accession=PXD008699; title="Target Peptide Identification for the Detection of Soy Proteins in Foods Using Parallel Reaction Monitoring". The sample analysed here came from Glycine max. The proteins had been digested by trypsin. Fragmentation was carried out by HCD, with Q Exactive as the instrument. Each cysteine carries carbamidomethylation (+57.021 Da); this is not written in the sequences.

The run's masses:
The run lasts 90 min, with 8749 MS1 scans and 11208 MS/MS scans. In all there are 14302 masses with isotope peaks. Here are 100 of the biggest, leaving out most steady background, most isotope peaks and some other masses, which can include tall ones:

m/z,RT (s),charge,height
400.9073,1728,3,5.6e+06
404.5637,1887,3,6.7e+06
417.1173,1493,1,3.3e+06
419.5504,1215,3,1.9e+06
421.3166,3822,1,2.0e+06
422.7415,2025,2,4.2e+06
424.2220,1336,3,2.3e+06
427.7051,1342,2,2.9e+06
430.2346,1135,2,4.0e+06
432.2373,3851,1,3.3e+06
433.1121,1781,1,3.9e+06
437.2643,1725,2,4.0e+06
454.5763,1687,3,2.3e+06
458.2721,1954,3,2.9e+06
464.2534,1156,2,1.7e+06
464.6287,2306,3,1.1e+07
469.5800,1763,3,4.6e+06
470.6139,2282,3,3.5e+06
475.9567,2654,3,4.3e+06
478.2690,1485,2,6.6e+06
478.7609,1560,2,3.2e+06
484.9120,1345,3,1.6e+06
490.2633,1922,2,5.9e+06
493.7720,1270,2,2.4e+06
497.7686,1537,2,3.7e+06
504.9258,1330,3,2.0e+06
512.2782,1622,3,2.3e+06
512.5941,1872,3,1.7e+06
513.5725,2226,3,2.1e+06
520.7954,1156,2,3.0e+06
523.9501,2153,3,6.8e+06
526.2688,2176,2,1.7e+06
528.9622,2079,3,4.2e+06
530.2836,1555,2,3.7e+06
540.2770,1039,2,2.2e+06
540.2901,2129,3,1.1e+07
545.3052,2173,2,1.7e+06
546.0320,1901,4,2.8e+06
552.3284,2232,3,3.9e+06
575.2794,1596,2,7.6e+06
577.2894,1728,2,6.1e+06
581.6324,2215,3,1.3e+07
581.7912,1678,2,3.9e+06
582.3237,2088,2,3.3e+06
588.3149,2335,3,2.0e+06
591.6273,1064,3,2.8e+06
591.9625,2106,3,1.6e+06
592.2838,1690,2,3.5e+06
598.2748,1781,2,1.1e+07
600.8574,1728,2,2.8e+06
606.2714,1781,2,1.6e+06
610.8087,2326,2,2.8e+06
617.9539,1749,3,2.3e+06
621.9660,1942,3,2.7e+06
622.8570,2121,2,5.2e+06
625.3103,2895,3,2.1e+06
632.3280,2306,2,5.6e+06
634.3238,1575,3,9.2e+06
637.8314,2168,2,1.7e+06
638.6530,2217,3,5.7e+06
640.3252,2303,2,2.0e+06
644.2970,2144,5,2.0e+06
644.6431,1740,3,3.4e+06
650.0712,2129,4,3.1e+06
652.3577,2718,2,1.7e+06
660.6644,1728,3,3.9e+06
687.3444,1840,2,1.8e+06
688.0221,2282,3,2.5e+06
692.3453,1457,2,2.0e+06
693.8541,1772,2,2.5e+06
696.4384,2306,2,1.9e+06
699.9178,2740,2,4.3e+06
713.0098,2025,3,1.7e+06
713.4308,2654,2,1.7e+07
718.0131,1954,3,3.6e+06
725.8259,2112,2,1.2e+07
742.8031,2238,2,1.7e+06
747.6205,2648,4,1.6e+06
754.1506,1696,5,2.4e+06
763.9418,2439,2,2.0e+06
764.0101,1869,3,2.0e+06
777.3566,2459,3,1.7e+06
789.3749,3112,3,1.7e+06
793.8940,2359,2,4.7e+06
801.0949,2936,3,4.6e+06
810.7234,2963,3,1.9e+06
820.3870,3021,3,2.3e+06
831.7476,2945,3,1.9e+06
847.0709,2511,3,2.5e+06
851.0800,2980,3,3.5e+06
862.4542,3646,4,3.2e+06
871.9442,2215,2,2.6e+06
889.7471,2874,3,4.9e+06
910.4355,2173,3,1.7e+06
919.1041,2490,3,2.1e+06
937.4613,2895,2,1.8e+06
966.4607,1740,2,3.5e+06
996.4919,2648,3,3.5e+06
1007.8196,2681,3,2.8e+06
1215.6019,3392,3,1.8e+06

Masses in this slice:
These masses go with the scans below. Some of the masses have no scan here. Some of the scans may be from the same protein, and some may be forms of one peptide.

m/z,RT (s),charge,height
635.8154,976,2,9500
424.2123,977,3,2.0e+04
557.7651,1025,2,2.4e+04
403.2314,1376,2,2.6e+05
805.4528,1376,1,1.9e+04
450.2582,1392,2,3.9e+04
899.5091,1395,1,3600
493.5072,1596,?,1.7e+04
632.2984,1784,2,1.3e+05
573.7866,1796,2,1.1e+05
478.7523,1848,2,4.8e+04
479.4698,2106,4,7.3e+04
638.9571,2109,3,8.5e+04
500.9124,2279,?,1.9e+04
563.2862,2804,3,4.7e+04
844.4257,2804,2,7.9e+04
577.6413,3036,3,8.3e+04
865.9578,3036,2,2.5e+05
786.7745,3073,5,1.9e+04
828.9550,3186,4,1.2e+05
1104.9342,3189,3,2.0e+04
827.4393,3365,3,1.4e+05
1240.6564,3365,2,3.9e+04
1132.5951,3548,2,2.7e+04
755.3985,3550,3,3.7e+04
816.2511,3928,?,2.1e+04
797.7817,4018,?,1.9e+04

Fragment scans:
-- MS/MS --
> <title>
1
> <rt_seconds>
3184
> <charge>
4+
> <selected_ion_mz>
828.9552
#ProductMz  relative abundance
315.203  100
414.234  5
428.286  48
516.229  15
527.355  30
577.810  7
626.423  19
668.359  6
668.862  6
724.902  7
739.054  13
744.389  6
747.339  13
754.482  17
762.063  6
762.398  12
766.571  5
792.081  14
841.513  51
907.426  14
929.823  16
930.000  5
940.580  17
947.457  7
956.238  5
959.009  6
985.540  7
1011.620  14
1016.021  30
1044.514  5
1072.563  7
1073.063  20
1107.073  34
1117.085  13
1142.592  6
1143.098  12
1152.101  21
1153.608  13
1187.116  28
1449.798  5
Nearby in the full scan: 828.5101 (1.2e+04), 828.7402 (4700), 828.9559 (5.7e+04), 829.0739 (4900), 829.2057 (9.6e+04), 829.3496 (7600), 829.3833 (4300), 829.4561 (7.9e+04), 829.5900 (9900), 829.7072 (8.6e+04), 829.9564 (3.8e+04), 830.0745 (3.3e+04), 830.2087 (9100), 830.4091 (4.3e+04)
Peaks accounted for: 315.203 [y(3)] | 428.286 [y(4)] | 527.355 [y(5)] | 626.423 [y(6)] | 754.482 [y(7)] | 841.513 [y(8)] | 940.580 [y(9)] | 1011.620 [y(10)] | 516.229 [b(5)] | 1153.608 [b(11)] | 930.000 [b(18)^2] | 1016.021 [b(20)^2] | 1072.563 [b(21)^2] | 744.389 [b(22)^3] | 1187.116 [b(24)^2] | 668.359 [b(13)-H2O^2] | 724.902 [b(14)-H2O^2] | 1107.073 [b(22)-H2O^2] | 1142.592 [b(23)-H2O^2] | 414.234 [int(VSQV)] | 668.862 [b(13)-H2O^2 iso1] | 1143.098 [b(23)-H2O^2 iso1]
Candidate sequences:
- EDGTLKPVAIELSLPHSAGDLSAAVSQVVLPAK (good, 90%)
From: Seed linoleate 13S-lipoxygenase-1 (LOX1.1, P08170)

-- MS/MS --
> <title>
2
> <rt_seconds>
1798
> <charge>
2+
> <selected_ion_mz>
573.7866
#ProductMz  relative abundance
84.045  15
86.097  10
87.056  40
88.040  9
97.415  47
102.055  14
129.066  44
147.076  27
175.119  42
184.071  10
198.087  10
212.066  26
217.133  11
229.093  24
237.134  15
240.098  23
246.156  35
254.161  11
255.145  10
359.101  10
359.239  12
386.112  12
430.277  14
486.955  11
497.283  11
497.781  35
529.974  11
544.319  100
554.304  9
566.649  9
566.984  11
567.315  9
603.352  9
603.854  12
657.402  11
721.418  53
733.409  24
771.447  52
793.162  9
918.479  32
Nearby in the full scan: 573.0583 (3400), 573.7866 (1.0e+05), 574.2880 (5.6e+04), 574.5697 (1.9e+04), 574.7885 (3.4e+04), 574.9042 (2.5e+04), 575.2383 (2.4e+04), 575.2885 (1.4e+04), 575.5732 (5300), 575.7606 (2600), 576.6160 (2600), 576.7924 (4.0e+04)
Peaks accounted for: 175.119 [y(1)] | 246.156 [y(2)] | 359.239 [y(3)] | 430.277 [y(4)] | 544.319 [y(5)] | 657.402 [y(6)] | 771.447 [y(7)] | 918.479 [y(8)] | 229.093 [b(2)] | 212.066 [b(2)-NH3] | 359.101 [b(3)-NH3] | 87.056 [a(1)] | 86.097 [L/I immonium]
Candidate sequences:
- NNM(ox)NINALAR (firm, 99%)
From: Seed linoleate 13S-lipoxygenase-1 (LOX1.1, P08170)

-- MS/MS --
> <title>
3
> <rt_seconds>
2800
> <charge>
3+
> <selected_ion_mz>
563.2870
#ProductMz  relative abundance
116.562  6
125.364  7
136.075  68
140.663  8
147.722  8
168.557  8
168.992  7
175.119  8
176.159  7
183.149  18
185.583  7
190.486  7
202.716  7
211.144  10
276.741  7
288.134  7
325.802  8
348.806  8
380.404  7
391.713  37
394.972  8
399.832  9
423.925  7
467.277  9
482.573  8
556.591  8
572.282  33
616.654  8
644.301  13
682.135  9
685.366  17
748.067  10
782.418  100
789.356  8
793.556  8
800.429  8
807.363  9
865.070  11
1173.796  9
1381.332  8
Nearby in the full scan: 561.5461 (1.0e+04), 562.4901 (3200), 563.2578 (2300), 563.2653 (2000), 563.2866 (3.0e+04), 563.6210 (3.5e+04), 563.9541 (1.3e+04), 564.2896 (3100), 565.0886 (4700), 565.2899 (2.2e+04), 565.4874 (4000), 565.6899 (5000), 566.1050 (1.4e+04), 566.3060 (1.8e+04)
Peaks accounted for: 175.119 [y(1)] | 572.282 [y(4)] | 685.366 [y(5)] | 782.418 [y(6)] | 391.713 [y(6)^2] | 288.134 [b(2)] | 644.301 [b(5)] | 807.363 [b(6)] | 789.356 [b(6)-H2O] | 183.149 [int(PL-CO)] | 211.144 [int(PL)] | 136.075 [Y immonium]
Candidate sequences:
- TWVQEYVPLYYAR (firm, 99%)
From: Seed linoleate 13S-lipoxygenase-1 (LOX1.1, P08170)

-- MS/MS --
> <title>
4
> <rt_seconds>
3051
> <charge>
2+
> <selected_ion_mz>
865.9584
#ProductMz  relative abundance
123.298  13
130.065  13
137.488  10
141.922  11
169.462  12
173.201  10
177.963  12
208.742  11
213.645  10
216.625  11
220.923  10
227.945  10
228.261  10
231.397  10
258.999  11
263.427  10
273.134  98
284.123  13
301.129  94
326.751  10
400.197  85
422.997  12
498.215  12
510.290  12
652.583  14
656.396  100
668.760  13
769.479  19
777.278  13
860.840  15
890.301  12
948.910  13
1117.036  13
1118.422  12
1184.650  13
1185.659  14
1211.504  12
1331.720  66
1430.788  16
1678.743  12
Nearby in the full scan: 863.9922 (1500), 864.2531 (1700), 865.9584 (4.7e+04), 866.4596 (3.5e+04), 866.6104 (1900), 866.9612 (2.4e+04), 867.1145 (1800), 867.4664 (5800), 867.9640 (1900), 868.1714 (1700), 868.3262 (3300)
Peaks accounted for: 656.396 [y(6)] | 769.479 [y(7)] | 1184.650 [y(11)] | 1331.720 [y(12)] | 1430.788 [y(13)] | 301.129 [b(2)] | 400.197 [b(3)] | 273.134 [a(2)] | 284.123 [int(PAD)] | 510.290 [int(PADLI)] | 1185.659 [y(11) iso1]
Candidate sequences:
- NWVFTDQALPADLIK (good, 90%)
From: Seed linoleate 13S-lipoxygenase-1 (LOX1.1, P08170) (or a close relative)

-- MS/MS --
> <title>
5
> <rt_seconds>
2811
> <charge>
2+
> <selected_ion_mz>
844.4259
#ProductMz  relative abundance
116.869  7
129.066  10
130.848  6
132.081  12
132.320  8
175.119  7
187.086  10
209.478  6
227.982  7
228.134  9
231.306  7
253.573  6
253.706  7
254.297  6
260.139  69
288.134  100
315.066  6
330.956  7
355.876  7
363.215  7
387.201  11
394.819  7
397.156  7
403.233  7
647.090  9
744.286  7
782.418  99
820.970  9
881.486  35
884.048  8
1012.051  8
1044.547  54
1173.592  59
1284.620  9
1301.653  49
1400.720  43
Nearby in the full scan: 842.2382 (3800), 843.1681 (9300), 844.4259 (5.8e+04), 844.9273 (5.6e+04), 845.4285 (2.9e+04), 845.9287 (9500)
Same neutral mass as scan 3, in a different charge state and at about the same time. Shared peaks include that scan's b(2), y(1) and y(6).
Peaks accounted for: 175.119 [y(1)] | 782.418 [y(6)] | 881.486 [y(7)] | 1044.547 [y(8)] | 1173.592 [y(9)] | 1301.653 [y(10)] | 1400.720 [y(11)] | 288.134 [b(2)] | 387.201 [b(3)] | 1284.620 [y(10)-NH3] | 260.139 [a(2)] | 228.134 [int(VQ)]
Candidate sequences:
- TWVQEYVPLYYAR (firm, 99%)
From: Seed linoleate 13S-lipoxygenase-1 (LOX1.1, P08170)

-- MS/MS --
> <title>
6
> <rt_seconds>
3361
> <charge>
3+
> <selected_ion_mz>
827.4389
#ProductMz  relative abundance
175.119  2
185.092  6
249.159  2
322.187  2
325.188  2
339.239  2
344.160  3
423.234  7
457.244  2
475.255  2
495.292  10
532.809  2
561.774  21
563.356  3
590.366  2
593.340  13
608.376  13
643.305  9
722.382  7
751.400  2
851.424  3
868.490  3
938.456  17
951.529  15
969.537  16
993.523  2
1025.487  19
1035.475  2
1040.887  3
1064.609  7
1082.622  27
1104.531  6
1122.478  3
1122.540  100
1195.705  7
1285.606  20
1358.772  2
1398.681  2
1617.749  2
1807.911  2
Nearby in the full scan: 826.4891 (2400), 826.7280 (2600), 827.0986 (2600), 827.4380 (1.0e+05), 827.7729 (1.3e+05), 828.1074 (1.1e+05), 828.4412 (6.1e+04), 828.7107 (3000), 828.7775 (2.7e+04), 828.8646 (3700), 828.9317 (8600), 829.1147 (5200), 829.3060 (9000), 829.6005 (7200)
Peaks accounted for: 175.119 [y(1)] | 322.187 [y(2)] | 423.234 [y(3)] | 593.340 [y(5)] | 722.382 [y(6)] | 851.424 [y(7)] | 938.456 [y(8)] | 1025.487 [y(9)] | 1122.540 [y(10)] | 561.774 [y(10)^2] | 1285.606 [y(11)] | 643.305 [y(11)^2] | 1398.681 [y(12)] | 495.292 [b(5)] | 608.376 [b(6)] | 868.490 [b(8)] | 969.537 [b(9)] | 1082.622 [b(10)] | 1195.705 [b(11)] | 1358.772 [b(12)] | 1104.531 [y(10)-H2O] | 590.366 [b(6)-H2O] | 951.529 [b(9)-H2O] | 1064.609 [b(10)-H2O] | 185.092 [int(PS)] | 325.188 [int(PVQ)] | 475.255 [int(LPYT)] | 751.400 [int(PYTLLY)]
Candidate sequences:
- LGPVQLPYTLLYPSSEEGLTFR (firm, 99%)
From: Seed linoleate 13S-lipoxygenase-1 (LOX1.1, P08170)

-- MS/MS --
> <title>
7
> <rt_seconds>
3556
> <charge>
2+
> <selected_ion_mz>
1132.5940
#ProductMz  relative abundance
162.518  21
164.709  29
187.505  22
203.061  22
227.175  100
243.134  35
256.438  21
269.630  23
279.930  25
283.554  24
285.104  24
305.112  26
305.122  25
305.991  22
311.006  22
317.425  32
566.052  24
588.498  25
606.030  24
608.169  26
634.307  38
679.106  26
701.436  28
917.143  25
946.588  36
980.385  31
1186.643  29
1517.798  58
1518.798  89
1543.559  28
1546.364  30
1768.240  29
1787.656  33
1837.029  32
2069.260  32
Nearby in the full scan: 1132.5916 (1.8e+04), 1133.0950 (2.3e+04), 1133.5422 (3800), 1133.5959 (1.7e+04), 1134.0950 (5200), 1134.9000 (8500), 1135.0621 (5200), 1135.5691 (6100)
Peaks accounted for: 701.436 [y(6)] | 1186.643 [y(11)] | 1517.798 [y(14)] | 227.175 [b(2)] | 1518.798 [y(14) iso1]
Candidate sequences:
- LLIEDYPYAADGLEIWAAIK (tentative, 60%)
From: Seed linoleate 13S-lipoxygenase-1 (LOX1.1, P08170), if the peptide is right

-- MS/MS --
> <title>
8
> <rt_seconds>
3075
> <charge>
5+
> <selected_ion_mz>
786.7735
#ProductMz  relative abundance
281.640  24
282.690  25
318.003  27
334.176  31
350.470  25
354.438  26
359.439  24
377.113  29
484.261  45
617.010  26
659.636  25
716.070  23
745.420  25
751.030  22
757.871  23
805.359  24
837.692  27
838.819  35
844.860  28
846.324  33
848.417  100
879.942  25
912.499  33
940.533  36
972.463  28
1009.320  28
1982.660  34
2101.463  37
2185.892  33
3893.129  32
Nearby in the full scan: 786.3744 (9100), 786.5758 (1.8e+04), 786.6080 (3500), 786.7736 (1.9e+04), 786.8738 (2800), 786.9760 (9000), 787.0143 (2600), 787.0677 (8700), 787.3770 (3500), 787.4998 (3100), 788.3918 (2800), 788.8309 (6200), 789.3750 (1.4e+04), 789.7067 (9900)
Peaks accounted for: 484.261 [y(4)] | 940.533 [y(8)] | 848.417 [y(15)^2] | 334.176 [b(3)]
Candidate sequences:
- AYVIVNDSCYHQLM(ox)SHWLN(deam)THAAMEPFVIATHR picked at isotope +1 (tentative, 50%)
From: Seed linoleate 13S-lipoxygenase-1 (LOX1.1, P08170), if the peptide is right

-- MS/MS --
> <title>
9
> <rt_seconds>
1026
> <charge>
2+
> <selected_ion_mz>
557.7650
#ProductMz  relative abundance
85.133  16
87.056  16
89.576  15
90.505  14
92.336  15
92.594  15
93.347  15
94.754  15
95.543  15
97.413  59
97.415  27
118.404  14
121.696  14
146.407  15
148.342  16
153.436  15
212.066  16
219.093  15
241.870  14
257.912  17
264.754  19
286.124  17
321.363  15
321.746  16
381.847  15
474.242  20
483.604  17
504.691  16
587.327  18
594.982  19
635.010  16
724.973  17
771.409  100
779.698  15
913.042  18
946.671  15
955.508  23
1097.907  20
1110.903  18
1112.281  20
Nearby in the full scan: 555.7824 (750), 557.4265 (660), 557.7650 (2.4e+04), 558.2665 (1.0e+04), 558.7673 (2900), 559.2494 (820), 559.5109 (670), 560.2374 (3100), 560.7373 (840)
Peaks accounted for: 474.242 [y(4)] | 587.327 [y(5)] | 771.409 [y(7)] | 212.066 [b(2)-NH3] | 87.056 [a(1)]
Candidate sequences:
- NNDPSLQGNR (good, 90%)
From: Seed linoleate 13S-lipoxygenase-1 (LOX1.1, P08170)

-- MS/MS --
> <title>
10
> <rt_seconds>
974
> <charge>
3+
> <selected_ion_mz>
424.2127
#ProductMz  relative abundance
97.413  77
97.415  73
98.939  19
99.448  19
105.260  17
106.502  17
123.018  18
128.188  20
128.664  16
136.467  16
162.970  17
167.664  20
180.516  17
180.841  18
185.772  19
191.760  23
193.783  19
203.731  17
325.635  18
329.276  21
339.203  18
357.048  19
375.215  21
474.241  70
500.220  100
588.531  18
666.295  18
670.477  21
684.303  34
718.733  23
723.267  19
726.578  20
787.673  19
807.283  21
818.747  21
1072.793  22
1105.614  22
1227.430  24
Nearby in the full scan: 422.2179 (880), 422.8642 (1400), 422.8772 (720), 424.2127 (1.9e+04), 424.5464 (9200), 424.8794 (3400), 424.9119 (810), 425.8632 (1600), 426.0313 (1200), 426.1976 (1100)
Peaks accounted for: 474.241 [y(4)] | 500.220 [b(4)] | 684.303 [b(6)] | 666.295 [b(6)-H2O]
Candidate sequences:
- RNNDPSLQGNR (good, 90%)
From: Seed linoleate 13S-lipoxygenase-1 (LOX1.1, P08170)

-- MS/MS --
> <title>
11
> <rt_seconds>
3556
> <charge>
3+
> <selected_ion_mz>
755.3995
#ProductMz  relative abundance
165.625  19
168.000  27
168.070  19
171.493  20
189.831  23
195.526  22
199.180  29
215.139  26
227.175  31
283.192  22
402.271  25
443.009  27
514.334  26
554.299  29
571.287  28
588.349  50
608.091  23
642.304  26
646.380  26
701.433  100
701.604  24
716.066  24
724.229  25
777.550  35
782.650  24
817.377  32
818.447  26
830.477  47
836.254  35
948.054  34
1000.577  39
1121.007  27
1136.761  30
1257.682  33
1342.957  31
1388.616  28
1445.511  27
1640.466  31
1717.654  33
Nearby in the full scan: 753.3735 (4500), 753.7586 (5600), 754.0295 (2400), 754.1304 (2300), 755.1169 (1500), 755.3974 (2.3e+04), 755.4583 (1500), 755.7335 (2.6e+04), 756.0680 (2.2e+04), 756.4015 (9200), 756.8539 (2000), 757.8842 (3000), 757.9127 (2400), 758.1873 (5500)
Peaks accounted for: 402.271 [y(4)] | 588.349 [y(5)] | 701.433 [y(6)] | 830.477 [y(7)] | 1000.577 [y(9)] | 1257.682 [y(12)] | 227.175 [b(2)] | 199.180 [a(2)]
Candidate sequences:
- LLIEDYPYAADGLEIWAAIK (good, 90%)
From: Seed linoleate 13S-lipoxygenase-1 (LOX1.1, P08170)

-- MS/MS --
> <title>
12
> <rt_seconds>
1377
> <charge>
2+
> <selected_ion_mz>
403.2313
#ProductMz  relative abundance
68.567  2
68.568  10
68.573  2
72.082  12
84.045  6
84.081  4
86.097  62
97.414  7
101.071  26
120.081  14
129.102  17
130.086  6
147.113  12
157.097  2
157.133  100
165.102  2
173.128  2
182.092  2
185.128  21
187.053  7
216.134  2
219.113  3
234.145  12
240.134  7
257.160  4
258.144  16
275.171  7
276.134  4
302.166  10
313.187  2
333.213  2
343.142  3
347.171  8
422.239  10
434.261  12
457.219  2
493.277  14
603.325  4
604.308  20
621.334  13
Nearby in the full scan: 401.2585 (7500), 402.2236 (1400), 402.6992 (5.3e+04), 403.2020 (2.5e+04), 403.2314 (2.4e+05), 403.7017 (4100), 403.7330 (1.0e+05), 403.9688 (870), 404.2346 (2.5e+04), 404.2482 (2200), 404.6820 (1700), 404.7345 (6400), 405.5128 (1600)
Peaks accounted for: 147.113 [y(1)] | 275.171 [y(2)] | 422.239 [y(3)] | 493.277 [y(4)] | 621.334 [y(5)] | 185.128 [b(2)] | 313.187 [b(3)] | 129.102 [y(1)-H2O] | 130.086 [y(1)-NH3] | 257.160 [y(2)-H2O] | 258.144 [y(2)-NH3] | 604.308 [y(5)-NH3] | 157.133 [a(2)] | 219.113 [int(AF)] | 276.134 [int(FQ)] | 347.171 [int(QAF)] | 84.045 [Q-NH3 immonium] | 84.081 [K-NH3 immonium] | 86.097 [L/I immonium] | 101.071 [Q immonium] | 120.081 [F immonium]
Candidate sequences:
- ALQAFQK (firm, 99%)
From: Seed linoleate 13S-lipoxygenase-1 (LOX1.1, P08170) (or a close relative)

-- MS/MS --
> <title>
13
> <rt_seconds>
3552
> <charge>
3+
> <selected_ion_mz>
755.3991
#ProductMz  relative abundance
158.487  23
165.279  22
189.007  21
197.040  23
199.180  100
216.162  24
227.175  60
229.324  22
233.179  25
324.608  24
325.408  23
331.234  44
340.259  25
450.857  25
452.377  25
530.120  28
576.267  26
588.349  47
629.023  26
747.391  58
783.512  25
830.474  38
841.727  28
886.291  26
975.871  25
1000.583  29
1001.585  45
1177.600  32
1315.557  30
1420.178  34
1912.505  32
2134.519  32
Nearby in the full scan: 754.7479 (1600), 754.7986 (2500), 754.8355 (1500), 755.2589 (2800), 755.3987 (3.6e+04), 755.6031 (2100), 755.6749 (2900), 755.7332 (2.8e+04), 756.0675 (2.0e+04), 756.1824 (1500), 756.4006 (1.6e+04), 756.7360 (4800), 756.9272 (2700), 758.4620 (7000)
Same precursor as scan 11 and at about the same time. Shared peaks include that scan's b(2), y(5), y(7) and y(9).
Peaks accounted for: 331.234 [y(3)] | 588.349 [y(5)] | 830.474 [y(7)] | 1000.583 [y(9)] | 227.175 [b(2)] | 340.259 [b(3)] | 747.391 [b(6)] | 199.180 [a(2)]
Candidate sequences:
- LLIEDYPYAADGLEIWAAIK (good, 90%)
From: Seed linoleate 13S-lipoxygenase-1 (LOX1.1, P08170)

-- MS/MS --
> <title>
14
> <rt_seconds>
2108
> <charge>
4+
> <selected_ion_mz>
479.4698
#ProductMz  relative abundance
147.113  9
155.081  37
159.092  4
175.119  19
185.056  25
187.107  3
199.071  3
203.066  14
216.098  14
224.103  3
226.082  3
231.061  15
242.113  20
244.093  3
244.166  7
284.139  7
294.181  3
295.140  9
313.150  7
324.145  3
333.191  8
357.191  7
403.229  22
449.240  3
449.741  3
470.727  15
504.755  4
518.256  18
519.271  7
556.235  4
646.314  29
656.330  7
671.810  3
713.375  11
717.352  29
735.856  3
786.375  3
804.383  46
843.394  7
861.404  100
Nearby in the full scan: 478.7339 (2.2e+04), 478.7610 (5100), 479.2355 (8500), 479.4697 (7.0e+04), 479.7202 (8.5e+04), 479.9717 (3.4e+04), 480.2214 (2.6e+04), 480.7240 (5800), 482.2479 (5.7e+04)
Peaks accounted for: 147.113 [y(1)] | 333.191 [y(2)] | 519.271 [y(3)] | 656.330 [y(4)] | 449.240 [y(6)^2] | 671.810 [y(10)^2] | 735.856 [y(11)^2] | 231.061 [b(2)] | 504.755 [y(7)-H2O^2] | 203.066 [a(2)] | 159.092 [W immonium] | 449.741 [y(6)^2 iso1]
Candidate sequences:
- DDDVKNDSELQHWWK (good, 90%)
From: Seed linoleate 13S-lipoxygenase-1 (LOX1.1, P08170)

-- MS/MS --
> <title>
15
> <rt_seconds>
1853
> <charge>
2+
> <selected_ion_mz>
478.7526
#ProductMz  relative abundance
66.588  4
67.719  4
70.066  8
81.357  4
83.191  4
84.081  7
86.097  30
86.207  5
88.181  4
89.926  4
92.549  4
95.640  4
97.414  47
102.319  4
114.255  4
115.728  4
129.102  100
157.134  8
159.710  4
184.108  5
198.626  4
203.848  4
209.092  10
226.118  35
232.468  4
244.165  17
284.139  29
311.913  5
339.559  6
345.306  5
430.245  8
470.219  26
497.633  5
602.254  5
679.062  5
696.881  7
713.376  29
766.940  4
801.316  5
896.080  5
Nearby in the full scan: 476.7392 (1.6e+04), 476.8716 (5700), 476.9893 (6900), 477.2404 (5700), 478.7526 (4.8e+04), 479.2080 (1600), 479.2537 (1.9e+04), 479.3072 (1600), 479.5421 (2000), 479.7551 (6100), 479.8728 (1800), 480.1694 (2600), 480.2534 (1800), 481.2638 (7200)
Peaks accounted for: 244.165 [y(2)] | 430.245 [y(3)] | 713.376 [y(5)] | 129.102 [y(1)-H2O] | 226.118 [b(2)-H2O] | 470.219 [int(PWW)] | 70.066 [P immonium] | 84.081 [K-NH3 immonium]
Candidate sequences:
- DKPWWPK (good, 95%)
From: Seed linoleate 13S-lipoxygenase-1 (LOX1.1, P08170) (or a close relative)

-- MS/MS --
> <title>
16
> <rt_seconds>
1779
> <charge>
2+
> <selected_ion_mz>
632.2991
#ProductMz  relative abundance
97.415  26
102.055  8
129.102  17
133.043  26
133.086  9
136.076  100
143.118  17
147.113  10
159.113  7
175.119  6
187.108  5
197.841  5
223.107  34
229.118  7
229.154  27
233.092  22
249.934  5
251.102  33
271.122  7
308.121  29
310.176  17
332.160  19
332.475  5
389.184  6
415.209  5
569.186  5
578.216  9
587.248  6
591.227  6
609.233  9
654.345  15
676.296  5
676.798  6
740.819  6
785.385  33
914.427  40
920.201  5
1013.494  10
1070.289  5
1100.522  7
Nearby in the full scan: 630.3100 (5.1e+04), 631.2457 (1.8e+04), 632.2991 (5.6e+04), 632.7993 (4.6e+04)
Peaks accounted for: 147.113 [y(1)] | 310.176 [y(2)] | 654.345 [y(6)] | 785.385 [y(7)] | 914.427 [y(8)] | 1013.494 [y(9)] | 1100.522 [y(10)] | 251.102 [b(2)] | 129.102 [y(1)-H2O] | 233.092 [b(2)-H2O] | 332.160 [b(3)-H2O] | 223.107 [a(2)] | 159.113 [int(SV-CO)] | 187.108 [int(SV)] | 229.118 [int(VE)] | 102.055 [E immonium] | 136.076 [Y immonium]
Candidate sequences:
- YSVEMSSAVYK (firm, 99%)
From: Seed linoleate 13S-lipoxygenase-1 (LOX1.1, P08170)

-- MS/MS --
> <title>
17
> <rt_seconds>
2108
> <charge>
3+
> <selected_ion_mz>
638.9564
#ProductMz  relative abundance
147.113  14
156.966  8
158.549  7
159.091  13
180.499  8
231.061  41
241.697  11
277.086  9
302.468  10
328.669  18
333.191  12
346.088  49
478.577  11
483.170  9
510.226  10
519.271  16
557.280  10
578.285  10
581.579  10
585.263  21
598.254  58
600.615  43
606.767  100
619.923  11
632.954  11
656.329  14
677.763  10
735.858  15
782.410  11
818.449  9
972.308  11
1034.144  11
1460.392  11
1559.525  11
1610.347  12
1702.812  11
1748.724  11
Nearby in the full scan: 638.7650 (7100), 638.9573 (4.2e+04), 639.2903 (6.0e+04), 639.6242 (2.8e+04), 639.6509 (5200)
Same neutral mass as scan 14, at another charge and at about the same time. Shared peaks include scan 14's b(2), y(1), y(2), y(3), y(4) and y(11)^2.
Peaks accounted for: 147.113 [y(1)] | 333.191 [y(2)] | 519.271 [y(3)] | 656.329 [y(4)] | 328.669 [y(4)^2] | 557.280 [y(8)^2] | 735.858 [y(11)^2] | 600.615 [y(14)^3] | 231.061 [b(2)] | 346.088 [b(3)] | 632.954 [precursor-H2O^3] | 510.226 [int(HWW)] | 159.091 [W immonium]
Candidate sequences:
- DDDVKNDSELQHWWK (firm, 99%)
From: Seed linoleate 13S-lipoxygenase-1 (LOX1.1, P08170)

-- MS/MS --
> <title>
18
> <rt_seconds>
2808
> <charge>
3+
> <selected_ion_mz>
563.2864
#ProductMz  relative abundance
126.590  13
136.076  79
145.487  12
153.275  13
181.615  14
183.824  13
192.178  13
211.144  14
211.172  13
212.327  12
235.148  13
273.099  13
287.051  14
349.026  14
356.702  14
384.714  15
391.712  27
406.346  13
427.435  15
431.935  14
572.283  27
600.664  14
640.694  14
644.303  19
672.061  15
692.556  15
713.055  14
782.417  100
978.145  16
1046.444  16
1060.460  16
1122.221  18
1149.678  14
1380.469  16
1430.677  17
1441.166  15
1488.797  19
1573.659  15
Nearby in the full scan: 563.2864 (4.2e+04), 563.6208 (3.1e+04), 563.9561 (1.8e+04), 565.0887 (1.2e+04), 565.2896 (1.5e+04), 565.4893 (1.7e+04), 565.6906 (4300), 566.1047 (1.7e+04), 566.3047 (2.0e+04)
Same precursor as scan 3 and at about the same time. The peaks in common include that scan's b(5), y(4), y(6) and y(6)^2.
Peaks accounted for: 572.283 [y(4)] | 782.417 [y(6)] | 391.712 [y(6)^2] | 644.303 [b(5)] | 136.076 [Y immonium]
Candidate sequences:
- TWVQEYVPLYYAR (good, 90%)
From: Seed linoleate 13S-lipoxygenase-1 (LOX1.1, P08170)

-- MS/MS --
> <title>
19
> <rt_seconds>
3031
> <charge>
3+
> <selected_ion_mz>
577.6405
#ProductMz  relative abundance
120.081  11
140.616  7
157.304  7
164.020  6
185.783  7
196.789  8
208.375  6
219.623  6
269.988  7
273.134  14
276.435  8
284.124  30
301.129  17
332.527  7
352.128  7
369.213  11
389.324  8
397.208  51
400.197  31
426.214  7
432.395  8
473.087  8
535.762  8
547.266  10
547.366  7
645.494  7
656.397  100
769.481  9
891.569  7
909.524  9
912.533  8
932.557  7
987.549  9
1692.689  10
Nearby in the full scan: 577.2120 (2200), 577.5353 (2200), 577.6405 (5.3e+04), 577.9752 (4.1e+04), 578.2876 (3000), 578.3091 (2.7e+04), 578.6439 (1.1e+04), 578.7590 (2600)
Same neutral mass as scan 4, at another charge and at about the same time. Shared peaks include that scan's b(2), b(3), y(6) and y(7).
Peaks accounted for: 656.397 [y(6)] | 769.481 [y(7)] | 301.129 [b(2)] | 400.197 [b(3)] | 547.266 [b(4)] | 273.134 [a(2)] | 284.124 [int(PAD)] | 397.208 [int(LPAD)] | 120.081 [F immonium]
Candidate sequences:
- NWVFTDQALPADLIK (good, 90%)
From: Seed linoleate 13S-lipoxygenase-1 (LOX1.1, P08170) (or a close relative)

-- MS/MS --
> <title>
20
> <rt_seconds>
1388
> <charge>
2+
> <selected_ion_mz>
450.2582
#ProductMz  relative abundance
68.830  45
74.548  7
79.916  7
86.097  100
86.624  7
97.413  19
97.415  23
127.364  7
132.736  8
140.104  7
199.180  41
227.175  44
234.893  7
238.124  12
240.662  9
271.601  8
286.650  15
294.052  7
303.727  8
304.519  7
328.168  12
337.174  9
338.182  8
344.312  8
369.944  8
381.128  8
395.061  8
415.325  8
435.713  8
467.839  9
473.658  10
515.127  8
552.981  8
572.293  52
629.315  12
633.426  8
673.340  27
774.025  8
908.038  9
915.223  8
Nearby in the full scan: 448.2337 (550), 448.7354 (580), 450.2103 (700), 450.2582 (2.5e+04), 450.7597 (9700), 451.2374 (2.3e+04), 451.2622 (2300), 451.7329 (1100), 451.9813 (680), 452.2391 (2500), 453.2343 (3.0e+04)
Peaks accounted for: 338.182 [y(2)] | 572.293 [y(4)] | 286.650 [y(4)^2] | 673.340 [y(5)] | 337.174 [y(5)^2] | 227.175 [b(2)] | 328.168 [y(5)-H2O^2] | 199.180 [a(2)] | 86.097 [L/I immonium]
Candidate sequences:
- LLTPHYR (good, 85%)
From: Seed linoleate 13S-lipoxygenase-1 (LOX1.1, P08170) (or a close relative)

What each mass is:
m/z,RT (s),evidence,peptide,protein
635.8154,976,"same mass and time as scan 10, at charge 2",RNNDPSLQGNR,LOX1.1
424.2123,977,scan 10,RNNDPSLQGNR,LOX1.1
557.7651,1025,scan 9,NNDPSLQGNR,LOX1.1
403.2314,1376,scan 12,ALQAFQK,LOX1.1 (or a close relative)
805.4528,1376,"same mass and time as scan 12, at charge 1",ALQAFQK,LOX1.1 (or a close relative)
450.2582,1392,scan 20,LLTPHYR,LOX1.1 (or a close relative)
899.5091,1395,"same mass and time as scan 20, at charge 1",LLTPHYR,LOX1.1 (or a close relative)
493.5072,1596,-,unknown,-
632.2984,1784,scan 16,YSVEMSSAVYK,LOX1.1
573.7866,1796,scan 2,NNM(ox)NINALAR,LOX1.1
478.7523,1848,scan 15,DKPWWPK,LOX1.1 (or a close relative)
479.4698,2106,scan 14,DDDVKNDSELQHWWK,LOX1.1
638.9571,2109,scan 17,DDDVKNDSELQHWWK,LOX1.1
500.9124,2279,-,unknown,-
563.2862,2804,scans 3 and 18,TWVQEYVPLYYAR,LOX1.1
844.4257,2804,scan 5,TWVQEYVPLYYAR,LOX1.1
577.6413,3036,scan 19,NWVFTDQALPADLIK,LOX1.1 (or a close relative)
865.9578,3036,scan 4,NWVFTDQALPADLIK,LOX1.1 (or a close relative)
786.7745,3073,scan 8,AYVIVNDSCYHQLM(ox)SHWLN(deam)THAAMEPFVIATHR picked at isotope +1 (only a guess),"LOX1.1, if the peptide is right"
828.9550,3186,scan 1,EDGTLKPVAIELSLPHSAGDLSAAVSQVVLPAK,LOX1.1
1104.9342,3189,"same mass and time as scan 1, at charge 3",EDGTLKPVAIELSLPHSAGDLSAAVSQVVLPAK,LOX1.1
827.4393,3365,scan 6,LGPVQLPYTLLYPSSEEGLTFR,LOX1.1
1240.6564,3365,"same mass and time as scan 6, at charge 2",LGPVQLPYTLLYPSSEEGLTFR,LOX1.1
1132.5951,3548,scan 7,LLIEDYPYAADGLEIWAAIK (uncertain),"LOX1.1, if the peptide is right"
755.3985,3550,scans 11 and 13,LLIEDYPYAADGLEIWAAIK,LOX1.1
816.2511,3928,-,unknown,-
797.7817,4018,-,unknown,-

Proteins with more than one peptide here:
- Scans 1, 2, 3, 4, 5, 6, 9, 10, 11, 12, 13, 14, 15, 16, 17, 18, 19 and 20: 13 peptides of Seed linoleate 13S-lipoxygenase-1 (LOX1.1, P08170). These scans cover residues 439-471, 527-543, 562-587, 603-650, 662-668, 778-784 and 799-831 of its 839 residues. 4 of the peptides could also come from a close relative. Scans 7 and 8 may belong here too.